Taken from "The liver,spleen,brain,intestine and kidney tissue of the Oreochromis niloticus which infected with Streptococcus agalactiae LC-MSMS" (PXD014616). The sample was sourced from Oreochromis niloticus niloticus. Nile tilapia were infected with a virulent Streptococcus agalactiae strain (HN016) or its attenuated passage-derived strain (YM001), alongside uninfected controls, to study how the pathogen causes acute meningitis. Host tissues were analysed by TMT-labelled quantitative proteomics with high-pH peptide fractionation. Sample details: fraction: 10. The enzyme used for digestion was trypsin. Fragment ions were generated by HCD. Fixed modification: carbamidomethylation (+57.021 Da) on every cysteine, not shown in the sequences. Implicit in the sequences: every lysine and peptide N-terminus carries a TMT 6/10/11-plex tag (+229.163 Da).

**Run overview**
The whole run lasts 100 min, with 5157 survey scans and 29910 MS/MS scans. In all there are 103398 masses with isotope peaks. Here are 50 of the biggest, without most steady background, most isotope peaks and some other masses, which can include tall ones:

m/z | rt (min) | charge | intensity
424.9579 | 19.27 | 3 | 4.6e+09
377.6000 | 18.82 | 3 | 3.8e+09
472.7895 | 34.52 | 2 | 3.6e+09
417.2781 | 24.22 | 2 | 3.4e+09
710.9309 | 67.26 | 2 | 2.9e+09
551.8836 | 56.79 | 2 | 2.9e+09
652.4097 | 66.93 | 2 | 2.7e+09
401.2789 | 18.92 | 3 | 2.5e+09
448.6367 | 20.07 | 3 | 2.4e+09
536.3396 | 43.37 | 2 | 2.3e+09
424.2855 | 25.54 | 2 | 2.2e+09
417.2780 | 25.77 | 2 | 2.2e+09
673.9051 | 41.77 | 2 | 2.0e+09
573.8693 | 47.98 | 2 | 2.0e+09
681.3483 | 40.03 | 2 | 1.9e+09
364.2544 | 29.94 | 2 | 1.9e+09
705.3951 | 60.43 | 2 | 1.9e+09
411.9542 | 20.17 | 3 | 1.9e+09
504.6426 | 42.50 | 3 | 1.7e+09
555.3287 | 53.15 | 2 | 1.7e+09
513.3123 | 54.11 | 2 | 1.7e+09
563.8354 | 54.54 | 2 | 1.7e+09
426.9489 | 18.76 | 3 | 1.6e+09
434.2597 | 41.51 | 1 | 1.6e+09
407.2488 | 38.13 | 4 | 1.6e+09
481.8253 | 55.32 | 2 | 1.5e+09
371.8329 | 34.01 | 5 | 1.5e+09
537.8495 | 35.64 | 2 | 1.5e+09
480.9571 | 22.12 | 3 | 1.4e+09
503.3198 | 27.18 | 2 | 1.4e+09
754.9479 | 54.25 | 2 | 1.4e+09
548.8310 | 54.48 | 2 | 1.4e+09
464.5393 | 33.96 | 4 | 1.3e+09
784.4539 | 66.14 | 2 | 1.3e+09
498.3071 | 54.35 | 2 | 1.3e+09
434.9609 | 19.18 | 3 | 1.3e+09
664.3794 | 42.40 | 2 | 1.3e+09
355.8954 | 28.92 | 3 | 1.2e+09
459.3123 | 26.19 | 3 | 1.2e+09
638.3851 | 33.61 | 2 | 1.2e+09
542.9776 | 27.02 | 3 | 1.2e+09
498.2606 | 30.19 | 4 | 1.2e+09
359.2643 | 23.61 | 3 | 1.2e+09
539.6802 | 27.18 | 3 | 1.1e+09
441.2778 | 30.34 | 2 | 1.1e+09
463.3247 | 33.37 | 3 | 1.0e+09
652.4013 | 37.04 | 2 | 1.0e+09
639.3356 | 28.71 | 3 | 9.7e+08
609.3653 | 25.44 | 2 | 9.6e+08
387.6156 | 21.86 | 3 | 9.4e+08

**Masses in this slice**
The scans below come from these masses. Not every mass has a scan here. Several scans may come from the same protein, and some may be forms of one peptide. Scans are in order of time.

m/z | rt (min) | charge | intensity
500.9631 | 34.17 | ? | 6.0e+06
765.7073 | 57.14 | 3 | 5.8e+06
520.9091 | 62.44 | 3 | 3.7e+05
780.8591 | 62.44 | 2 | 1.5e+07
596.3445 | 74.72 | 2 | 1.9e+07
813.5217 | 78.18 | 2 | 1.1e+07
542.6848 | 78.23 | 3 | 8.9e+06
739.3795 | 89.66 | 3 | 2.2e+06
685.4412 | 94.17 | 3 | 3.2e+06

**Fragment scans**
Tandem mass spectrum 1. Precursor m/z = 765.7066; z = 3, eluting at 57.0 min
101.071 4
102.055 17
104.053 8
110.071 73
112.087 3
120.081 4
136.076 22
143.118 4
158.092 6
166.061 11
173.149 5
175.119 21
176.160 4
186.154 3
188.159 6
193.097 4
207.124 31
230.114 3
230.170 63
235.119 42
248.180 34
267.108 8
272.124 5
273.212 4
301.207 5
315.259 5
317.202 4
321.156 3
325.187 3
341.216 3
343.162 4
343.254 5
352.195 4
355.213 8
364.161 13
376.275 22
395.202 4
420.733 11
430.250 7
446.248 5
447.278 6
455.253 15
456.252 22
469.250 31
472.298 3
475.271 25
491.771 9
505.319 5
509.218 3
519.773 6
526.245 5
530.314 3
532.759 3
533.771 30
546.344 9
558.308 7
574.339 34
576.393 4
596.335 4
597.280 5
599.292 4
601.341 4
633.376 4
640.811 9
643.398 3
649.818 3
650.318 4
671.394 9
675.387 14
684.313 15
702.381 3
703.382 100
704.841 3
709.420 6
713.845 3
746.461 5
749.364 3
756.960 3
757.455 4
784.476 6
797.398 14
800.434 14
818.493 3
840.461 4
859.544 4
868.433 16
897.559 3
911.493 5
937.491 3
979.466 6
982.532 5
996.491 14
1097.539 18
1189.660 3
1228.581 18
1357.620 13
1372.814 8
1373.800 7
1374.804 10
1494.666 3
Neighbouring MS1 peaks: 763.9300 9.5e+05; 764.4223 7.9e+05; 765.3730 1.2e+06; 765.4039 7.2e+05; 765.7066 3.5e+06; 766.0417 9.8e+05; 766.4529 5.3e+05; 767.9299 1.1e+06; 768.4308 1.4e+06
What each peak is:
imm. Q	101.07
imm. E	102.06
imm. M	104.05
imm. H	110.07
imm. R-NH3	112.09
imm. Y	136.08
y1-NH3	158.09
y1	175.12
int(PH-CO)	207.12
int(TQ)	230.11
cleaved tag	230.17
int(PH)	235.12
int(HE)	267.11
b1	317.20
y2-NH3	321.16
int(EPH)	364.16
y3	395.20
a3	447.28
b7++	469.25
b3	475.27
y4-NH3	509.22
y4	526.25
b8++	533.77
a4	546.34
b4	574.34
y5	597.28
b9++	599.29
b10-H2O++	640.81
b10++	649.82
b10++ isotope	650.32
a5	675.39
y6	684.31
b5	703.38
b11-H2O++	704.84
b11++	713.85
b12++	749.36
y7	797.40
b6	800.43
y8	868.43
b7	937.49
y9-NH3	979.47
y9	996.49
y10	1097.54
y11	1228.58
y12	1357.62
Call: SGTVEPHEMTQAISAMGYR via the M+1 peak
How sure: 99%
Runners-up: none in contention
Protein: Grancalcin (GCA, I3KPH5)

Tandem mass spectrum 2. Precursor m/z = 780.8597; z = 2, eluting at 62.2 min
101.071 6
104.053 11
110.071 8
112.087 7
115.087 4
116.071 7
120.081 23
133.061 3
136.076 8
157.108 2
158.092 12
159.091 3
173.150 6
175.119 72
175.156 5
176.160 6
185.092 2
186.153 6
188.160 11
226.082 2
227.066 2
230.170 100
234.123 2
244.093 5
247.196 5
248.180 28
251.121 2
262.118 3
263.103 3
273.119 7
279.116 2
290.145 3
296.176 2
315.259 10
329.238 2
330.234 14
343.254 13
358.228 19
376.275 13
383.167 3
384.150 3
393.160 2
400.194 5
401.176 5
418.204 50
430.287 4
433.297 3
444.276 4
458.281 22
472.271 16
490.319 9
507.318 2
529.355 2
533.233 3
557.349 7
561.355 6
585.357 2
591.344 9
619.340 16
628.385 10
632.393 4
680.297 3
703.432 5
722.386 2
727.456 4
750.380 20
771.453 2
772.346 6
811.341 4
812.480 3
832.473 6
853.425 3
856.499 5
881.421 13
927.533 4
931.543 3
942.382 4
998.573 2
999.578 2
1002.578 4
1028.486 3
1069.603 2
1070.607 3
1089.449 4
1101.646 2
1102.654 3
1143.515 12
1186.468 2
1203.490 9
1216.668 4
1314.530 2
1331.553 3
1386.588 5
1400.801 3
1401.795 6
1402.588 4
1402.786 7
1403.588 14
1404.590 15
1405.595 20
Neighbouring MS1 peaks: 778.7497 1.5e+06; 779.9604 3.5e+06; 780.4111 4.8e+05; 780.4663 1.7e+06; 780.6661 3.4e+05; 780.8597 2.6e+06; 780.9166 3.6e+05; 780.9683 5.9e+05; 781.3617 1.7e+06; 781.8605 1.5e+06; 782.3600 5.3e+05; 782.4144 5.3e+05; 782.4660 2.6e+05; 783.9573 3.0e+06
What each peak is:
imm. Q	101.07
imm. M	104.05
imm. R-NH3	112.09
imm. F	120.08
y1-H2O	157.11
y1-NH3	158.09
y1	175.12
cleaved tag	230.17
int(NF-CO)	234.12
int(DQ)	244.09
int(FM-CO)	251.12
int(NF)	262.12
int(FD)	263.10
y2-NH3	273.12
int(FM)	279.12
y2	290.15
a1	330.23
b1	358.23
int(NFM)	393.16
y3-H2O	400.19
y3-NH3	401.18
y3	418.20
a2	444.28
b2	472.27
y4	533.23
a3	591.34
b3	619.34
y5	680.30
a4	722.39
b4	750.38
p-NH3++	772.35
y6	811.34
a5	853.43
b5	881.42
y7	942.38
b6	1028.49
y8	1089.45
b7	1143.52
y9-NH3	1186.47
y9	1203.49
b9	1386.59
Call: QNFMMFDQDR
How sure: 99%
Runners-up: none in contention
Protein: Grancalcin (GCA, I3KPH5)

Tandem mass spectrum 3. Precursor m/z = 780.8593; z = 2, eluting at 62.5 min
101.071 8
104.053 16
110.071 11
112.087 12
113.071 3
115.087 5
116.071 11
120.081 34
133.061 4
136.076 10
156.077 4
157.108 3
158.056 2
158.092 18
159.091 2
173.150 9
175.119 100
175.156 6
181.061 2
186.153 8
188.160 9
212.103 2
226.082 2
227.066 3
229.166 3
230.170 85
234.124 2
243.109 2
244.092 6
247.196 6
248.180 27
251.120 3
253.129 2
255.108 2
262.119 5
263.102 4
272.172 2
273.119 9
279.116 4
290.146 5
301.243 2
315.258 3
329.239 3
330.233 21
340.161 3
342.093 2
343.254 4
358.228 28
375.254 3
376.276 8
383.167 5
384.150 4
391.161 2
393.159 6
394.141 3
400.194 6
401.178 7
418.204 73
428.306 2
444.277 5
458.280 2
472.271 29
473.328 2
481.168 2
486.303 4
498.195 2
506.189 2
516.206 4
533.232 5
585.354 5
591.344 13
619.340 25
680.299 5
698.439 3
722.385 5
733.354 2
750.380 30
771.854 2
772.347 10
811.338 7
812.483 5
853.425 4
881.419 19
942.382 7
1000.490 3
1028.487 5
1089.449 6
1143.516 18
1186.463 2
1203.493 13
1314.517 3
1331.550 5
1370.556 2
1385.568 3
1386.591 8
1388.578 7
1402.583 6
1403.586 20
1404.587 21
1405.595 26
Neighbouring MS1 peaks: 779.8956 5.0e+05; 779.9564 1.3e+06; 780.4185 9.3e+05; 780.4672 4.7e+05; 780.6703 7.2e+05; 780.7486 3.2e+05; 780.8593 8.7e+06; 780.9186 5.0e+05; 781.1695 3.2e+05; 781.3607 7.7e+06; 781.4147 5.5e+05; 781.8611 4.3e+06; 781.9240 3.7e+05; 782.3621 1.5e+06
Same precursor as scan 2 and at about the same time. Shared peaks include that scan's y2, y3, y4, y5, y6, y7, y8 and y9.
What each peak is:
imm. Q	101.07
imm. M	104.05
imm. R-NH3	112.09
imm. F	120.08
y1-H2O	157.11
y1-NH3	158.09
y1	175.12
cleaved tag	230.17
int(NF-CO)	234.12
int(DQ)	244.09
int(FM-CO)	251.12
int(NF)	262.12
int(FD)	263.10
y2-NH3	273.12
int(FM)	279.12
y2	290.15
a1	330.23
b1	358.23
int(FDQ)	391.16
int(NFM)	393.16
int(MFD)	394.14
y3-H2O	400.19
y3-NH3	401.18
y3	418.20
a2	444.28
b2	472.27
int(FDQD)	506.19
y4-NH3	516.21
y4	533.23
a3	591.34
b3	619.34
y5	680.30
a4	722.39
b4-NH3	733.35
b4	750.38
p-H2O++	771.85
p-NH3++	772.35
y6	811.34
a5	853.43
b5	881.42
y7	942.38
a6	1000.49
b6	1028.49
y8	1089.45
b7	1143.52
y9-NH3	1186.46
y9	1203.49
b9	1386.59
Call: QNFMMFDQDR
How sure: 99%
Runners-up: none in contention
Protein: Grancalcin (GCA, I3KPH5)

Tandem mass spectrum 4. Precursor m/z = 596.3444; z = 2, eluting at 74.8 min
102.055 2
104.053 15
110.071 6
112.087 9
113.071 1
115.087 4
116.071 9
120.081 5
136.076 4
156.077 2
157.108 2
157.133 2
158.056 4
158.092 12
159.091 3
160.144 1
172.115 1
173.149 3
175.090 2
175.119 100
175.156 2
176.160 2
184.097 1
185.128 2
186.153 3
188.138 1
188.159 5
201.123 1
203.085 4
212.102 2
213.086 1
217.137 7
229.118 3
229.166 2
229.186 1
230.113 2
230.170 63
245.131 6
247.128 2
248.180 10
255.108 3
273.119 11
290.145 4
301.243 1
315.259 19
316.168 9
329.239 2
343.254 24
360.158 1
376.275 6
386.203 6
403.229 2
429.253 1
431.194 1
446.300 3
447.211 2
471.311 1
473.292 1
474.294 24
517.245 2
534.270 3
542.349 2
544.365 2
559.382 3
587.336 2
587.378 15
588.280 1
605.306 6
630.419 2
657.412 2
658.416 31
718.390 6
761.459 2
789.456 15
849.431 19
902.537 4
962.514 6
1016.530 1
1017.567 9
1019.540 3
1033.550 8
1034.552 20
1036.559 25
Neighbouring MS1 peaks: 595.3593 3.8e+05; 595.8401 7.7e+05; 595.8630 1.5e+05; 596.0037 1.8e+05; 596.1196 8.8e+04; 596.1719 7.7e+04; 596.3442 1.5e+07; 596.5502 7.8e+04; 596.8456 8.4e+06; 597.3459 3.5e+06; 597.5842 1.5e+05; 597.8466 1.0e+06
What each peak is:
imm. M	104.05
imm. R-NH3	112.09
y1-H2O	157.11
int(IA-CO)	157.13
y1-NH3	158.09
int(AM-CO)	175.09
y1	175.12
int(IA)	185.13
int(LD-CO)	201.12
int(AM)	203.09
int(MI-CO)	217.14
int(LD)	229.12
cleaved tag	230.17
int(MI)	245.13
y2-NH3	273.12
y2	290.15
a1	315.26
int(MIA)	316.17
b1	343.25
int(MLD)	360.16
y3-NH3	386.20
y3	403.23
int(IAML)	429.25
int(AMLD)	431.19
a2	446.30
int(MIAM)	447.21
b2	474.29
y4-NH3	517.25
y4	534.27
a3	559.38
p-H2O++	587.34
b3	587.38
y5-NH3	588.28
y5	605.31
a4	630.42
b4	658.42
y6	718.39
a5	761.46
b5	789.46
y7	849.43
b6	902.54
b7	1017.57
Call: IMIAMLDR
How sure: 99%
Runners-up: none in contention
Protein: Grancalcin (GCA, I3KPH5)

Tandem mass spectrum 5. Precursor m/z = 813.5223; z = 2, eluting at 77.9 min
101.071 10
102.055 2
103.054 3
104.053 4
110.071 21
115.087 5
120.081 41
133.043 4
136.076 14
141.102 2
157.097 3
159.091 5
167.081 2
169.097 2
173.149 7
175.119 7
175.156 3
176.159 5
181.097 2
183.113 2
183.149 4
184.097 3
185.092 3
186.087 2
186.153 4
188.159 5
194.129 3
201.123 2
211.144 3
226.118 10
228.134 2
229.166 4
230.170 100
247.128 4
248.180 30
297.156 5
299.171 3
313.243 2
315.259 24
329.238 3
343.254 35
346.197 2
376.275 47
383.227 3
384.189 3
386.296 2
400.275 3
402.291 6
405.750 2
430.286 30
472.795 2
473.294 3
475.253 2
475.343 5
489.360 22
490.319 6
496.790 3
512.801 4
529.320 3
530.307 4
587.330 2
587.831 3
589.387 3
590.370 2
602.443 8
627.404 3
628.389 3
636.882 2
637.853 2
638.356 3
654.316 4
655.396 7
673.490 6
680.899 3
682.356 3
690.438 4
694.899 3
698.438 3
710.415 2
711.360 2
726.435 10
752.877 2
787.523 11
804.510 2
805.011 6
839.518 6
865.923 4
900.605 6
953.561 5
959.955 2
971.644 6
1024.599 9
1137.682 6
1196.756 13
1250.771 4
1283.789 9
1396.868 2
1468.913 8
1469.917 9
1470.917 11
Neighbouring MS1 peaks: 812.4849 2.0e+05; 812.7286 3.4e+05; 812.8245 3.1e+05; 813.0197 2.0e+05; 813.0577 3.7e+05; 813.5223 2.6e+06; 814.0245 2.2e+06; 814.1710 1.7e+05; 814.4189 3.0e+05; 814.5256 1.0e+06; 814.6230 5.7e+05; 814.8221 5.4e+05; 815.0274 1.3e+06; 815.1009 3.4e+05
What each peak is:
imm. Q	101.07
cleaved tag	230.17
int(PQA)	297.16
int(ALN)	299.17
a1	315.26
b1	343.25
y1	376.28
int(SPQA)	384.19
a2	402.29
b2	430.29
y2	489.36
y9-NH3++	590.37
y3	602.44
a4	627.40
b4	655.40
a5	698.44
b5	726.44
y5	787.52
p-H2O++	804.51
p-NH3++	805.01
b6	839.52
y6	900.61
b7	953.56
y7	971.64
b8	1024.60
b9	1137.68
y9	1196.76
b10	1250.77
y10	1283.79
Call: ISPQALNAILK
How sure: 99%
Runners-up: none in contention
Protein: Grancalcin (GCA, I3KPH5)

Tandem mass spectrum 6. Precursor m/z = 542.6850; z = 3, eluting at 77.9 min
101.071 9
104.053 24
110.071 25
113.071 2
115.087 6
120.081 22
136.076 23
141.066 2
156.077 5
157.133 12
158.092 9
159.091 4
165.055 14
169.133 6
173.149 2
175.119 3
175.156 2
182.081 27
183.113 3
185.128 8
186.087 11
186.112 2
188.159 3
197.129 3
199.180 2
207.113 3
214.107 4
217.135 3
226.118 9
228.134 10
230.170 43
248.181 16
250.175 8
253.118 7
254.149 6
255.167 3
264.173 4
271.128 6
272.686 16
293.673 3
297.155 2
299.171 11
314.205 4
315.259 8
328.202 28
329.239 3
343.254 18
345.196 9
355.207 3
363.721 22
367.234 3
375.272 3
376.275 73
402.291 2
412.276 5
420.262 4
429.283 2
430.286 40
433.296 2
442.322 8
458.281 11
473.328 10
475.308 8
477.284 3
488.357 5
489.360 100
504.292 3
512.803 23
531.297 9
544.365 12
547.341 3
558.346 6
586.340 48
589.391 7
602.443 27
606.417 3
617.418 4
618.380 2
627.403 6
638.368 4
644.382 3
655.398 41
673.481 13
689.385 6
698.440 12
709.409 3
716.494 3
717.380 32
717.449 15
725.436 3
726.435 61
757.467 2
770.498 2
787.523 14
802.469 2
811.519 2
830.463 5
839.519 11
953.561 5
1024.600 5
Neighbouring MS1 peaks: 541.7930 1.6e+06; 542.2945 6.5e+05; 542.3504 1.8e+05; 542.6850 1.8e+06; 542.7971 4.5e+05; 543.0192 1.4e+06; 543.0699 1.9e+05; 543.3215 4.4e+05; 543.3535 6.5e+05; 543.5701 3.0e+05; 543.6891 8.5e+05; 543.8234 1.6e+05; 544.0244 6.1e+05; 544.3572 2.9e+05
Same neutral mass as scan 5, at another charge and at about the same time. Recurring here: that scan's b5, b6, b7, b8, y1, y2, y3 and y5.
What each peak is:
imm. Q	101.07
cleaved tag	230.17
int(PQA)	297.16
int(ALN)	299.17
a1	315.26
b1	343.25
y1	376.28
a2	402.29
b2-H2O	412.28
b2	430.29
y2	489.36
y3	602.44
a4	627.40
b4-NH3	638.37
b4	655.40
y4	673.48
a5	698.44
b5-NH3	709.41
b5	726.44
y5-NH3	770.50
y5	787.52
a6	811.52
b6	839.52
b7	953.56
b8	1024.60
Call: ISPQALNAILK
How sure: 99%
Runners-up: none in contention
Protein: Grancalcin (GCA, I3KPH5)

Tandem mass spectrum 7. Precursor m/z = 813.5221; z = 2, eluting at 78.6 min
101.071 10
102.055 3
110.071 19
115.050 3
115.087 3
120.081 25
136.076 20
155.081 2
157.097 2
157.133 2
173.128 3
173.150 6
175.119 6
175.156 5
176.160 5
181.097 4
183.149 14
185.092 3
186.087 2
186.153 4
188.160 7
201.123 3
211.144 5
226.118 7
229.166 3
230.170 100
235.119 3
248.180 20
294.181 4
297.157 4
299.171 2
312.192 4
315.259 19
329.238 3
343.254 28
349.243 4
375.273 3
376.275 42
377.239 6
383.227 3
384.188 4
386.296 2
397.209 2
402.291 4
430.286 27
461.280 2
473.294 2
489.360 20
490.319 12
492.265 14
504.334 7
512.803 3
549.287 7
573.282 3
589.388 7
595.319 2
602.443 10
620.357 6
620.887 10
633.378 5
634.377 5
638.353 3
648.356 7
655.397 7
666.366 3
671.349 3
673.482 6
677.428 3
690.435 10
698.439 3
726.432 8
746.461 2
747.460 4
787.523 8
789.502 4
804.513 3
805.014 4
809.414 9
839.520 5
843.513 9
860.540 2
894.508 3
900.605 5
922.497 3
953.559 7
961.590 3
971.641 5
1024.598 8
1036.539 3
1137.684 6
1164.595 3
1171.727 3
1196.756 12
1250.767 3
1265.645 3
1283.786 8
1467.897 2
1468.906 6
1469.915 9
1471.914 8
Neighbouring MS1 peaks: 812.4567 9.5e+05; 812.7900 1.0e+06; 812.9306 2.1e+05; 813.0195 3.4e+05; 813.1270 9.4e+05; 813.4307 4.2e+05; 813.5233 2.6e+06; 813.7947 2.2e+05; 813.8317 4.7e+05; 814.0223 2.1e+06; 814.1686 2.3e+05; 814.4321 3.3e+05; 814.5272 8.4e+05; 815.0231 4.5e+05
The same precursor as scan 5. Shared peaks include scan 5's y1, y2, y3, y5, y6, y7, y9 and y10.
What each peak is:
imm. Q	101.07
cleaved tag	230.17
int(PQA)	297.16
int(ALN)	299.17
a1	315.26
b1	343.25
y1	376.28
int(SPQA)	384.19
a2	402.29
b2	430.29
y2	489.36
int(PQALNA)	595.32
y3	602.44
b4	655.40
y4	673.48
a5	698.44
b5	726.43
y5	787.52
p-H2O++	804.51
p-NH3++	805.01
b6	839.52
y6	900.61
b7	953.56
y7	971.64
b8	1024.60
b9	1137.68
y9	1196.76
b10	1250.77
y10	1283.79
Call: ISPQALNAILK
How sure: 99%
Runners-up: none in contention
Protein: Grancalcin (GCA, I3KPH5)

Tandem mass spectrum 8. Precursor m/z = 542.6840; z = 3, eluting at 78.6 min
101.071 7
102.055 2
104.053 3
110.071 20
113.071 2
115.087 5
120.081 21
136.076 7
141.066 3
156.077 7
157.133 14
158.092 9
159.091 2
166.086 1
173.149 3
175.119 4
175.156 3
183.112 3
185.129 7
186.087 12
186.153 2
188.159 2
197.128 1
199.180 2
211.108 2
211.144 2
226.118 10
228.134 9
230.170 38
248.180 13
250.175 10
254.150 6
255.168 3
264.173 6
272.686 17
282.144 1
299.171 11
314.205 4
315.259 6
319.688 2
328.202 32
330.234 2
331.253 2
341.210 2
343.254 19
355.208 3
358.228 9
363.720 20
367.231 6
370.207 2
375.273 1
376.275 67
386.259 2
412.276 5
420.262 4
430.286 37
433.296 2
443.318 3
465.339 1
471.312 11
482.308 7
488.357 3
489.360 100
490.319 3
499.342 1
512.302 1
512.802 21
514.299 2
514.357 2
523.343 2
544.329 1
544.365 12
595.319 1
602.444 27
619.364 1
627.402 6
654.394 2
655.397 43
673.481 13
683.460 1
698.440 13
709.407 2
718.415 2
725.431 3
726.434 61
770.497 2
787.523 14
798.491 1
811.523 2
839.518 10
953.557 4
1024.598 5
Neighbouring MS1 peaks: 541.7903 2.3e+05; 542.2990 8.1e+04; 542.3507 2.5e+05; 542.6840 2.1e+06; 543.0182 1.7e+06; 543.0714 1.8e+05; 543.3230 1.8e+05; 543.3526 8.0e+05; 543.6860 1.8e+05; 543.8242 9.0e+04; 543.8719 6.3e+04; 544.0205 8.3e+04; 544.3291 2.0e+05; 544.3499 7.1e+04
The same neutral mass as scan 5, in a different charge state. The peaks in common include that scan's b5, b6, b7, b8, y1, y2, y3 and y5.
What each peak is:
imm. Q	101.07
int(AL-CO)	157.13
int(NA-CO)	158.09
int(AL)	185.13
int(NA)	186.09
int(PQ)	226.12
int(LN)	228.13
cleaved tag	230.17
int(ALN)	299.17
a1	315.26
b1	343.25
int(ALNA)	370.21
y1	376.28
b2-H2O	412.28
b2	430.29
y2	489.36
a3	499.34
int(PQALNA)	595.32
y3	602.44
a4	627.40
b4	655.40
y4	673.48
a5	698.44
b5-NH3	709.41
b5	726.43
y5-NH3	770.50
y5	787.52
a6	811.52
b6	839.52
b7	953.56
b8	1024.60
Call: ISPQALNAILK
How sure: 99%
Runners-up: none in contention
Protein: Grancalcin (GCA, I3KPH5)

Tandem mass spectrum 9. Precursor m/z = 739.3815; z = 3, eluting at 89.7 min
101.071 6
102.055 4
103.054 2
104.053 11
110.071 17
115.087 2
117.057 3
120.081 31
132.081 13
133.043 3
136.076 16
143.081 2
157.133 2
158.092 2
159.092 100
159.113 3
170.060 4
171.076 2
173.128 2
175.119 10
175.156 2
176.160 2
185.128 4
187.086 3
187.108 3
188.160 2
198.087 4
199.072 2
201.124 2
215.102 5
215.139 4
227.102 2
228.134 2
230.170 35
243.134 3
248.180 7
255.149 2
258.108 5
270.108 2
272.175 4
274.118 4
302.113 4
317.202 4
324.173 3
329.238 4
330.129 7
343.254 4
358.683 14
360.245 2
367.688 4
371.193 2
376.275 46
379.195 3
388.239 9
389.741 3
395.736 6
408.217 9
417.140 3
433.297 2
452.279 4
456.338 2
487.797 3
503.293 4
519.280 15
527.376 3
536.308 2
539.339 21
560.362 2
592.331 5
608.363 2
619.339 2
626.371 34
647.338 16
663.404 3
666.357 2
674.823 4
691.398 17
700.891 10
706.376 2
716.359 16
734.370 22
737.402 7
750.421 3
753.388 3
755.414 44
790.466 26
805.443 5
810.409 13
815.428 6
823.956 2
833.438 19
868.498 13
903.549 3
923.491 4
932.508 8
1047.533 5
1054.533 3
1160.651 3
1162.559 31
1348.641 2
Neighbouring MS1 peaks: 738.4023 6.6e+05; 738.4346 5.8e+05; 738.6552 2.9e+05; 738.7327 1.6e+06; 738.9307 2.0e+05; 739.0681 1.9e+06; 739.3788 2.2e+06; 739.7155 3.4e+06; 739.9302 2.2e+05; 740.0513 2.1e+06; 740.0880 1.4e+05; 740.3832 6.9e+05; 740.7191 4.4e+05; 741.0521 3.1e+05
What each peak is:
imm. Q	101.07
imm. E	102.06
imm. M	104.05
imm. Y	136.08
imm. W	159.09
int(SV-CO)	159.11
int(SV)	187.11
int(VD)	215.10
int(IE-CO)	215.14
cleaved tag	230.17
int(IE)	243.13
int(DW-CO)	274.12
int(DW)	302.11
b1	317.20
int(VDD)	330.13
a2	360.25
y1	376.28
b2	388.24
int(DDW)	417.14
b3	519.28
y2	539.34
y3-H2O	608.36
y3	626.37
b4	647.34
a5	706.38
b5-H2O	716.36
b5	734.37
y4-H2O	737.40
y4	755.41
a6	805.44
b6-H2O	815.43
b6	833.44
y5	868.50
b7	932.51
b8	1047.53
b9	1162.56
b10	1348.64
Call: SAMQSVVDDWIESYK
How sure: 99%
Runners-up: none in contention
Protein: Cohesin subunit SA (STAG2, A0A669B3P9)

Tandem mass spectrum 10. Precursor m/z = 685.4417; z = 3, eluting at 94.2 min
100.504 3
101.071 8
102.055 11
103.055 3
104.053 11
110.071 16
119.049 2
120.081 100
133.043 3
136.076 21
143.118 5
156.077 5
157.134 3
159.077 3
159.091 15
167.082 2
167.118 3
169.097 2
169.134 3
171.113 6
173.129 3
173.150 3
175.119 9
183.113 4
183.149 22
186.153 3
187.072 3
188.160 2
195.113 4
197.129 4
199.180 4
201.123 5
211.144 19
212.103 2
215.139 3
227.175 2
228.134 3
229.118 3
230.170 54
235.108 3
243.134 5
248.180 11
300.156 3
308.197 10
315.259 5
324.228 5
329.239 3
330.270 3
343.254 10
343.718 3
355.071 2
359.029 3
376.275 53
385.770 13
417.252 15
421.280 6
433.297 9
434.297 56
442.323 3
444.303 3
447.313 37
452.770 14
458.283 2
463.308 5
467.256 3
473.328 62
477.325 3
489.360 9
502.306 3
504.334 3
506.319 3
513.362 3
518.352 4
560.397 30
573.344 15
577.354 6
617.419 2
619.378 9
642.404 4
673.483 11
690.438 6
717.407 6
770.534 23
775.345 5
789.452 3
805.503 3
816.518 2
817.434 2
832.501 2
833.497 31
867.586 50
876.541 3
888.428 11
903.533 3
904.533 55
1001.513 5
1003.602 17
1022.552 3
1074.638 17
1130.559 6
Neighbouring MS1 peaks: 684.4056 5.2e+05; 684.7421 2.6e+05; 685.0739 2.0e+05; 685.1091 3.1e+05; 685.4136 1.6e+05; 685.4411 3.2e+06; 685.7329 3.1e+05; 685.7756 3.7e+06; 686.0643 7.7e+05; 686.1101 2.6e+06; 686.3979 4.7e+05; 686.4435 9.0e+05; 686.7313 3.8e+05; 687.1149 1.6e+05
What each peak is:
imm. E	102.06
imm. F	120.08
int(AV-CO)	143.12
int(PP-CO)	167.12
int(AV)	171.11
int(LP-CO)	183.15
int(PP)	195.11
int(LL-CO)	199.18
int(LP)	211.14
int(EL-CO)	215.14
int(LL)	227.18
cleaved tag	230.17
int(EL)	243.13
int(LPP)	308.20
a1	315.26
int(PLL)	324.23
b1	343.25
y1	376.28
y5++	385.77
int(LPPL)	421.28
y6++	434.30
b2	444.30
y2	447.31
y3	560.40
b3	573.34
y4	673.48
y5	770.53
a5	805.50
b5	833.50
y6	867.59
a6	876.54
b6	904.53
b7	1003.60
b8	1074.64
Call: ITELFAVALPPLLAK
How sure: 99%
Runners-up: none in contention
Protein: Cohesin subunit SA (STAG2, A0A669B3P9)

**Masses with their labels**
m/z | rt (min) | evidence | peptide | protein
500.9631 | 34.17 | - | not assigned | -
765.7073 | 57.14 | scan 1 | SGTVEPHEMTQAISAMGYR via the M+1 peak | GCA
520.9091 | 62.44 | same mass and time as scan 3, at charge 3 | QNFMMFDQDR | GCA
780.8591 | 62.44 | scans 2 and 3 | QNFMMFDQDR | GCA
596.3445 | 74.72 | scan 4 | IMIAMLDR | GCA
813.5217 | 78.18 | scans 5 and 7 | ISPQALNAILK | GCA
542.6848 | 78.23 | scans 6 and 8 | ISPQALNAILK | GCA
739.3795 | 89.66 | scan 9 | SAMQSVVDDWIESYK | STAG2
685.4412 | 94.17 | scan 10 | ITELFAVALPPLLAK | STAG2

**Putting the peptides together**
- Scans 1, 2, 3, 4, 5, 6, 7 and 8: 4 peptides of Grancalcin (GCA, I3KPH5). These scans cover residues 110-117 and 140-179 of its 240 residues.
- Scans 9 and 10: 2 peptides of Cohesin subunit SA (STAG2, A0A669B3P9). These scans cover residues 93-107 and 563-577 of its 1280 residues.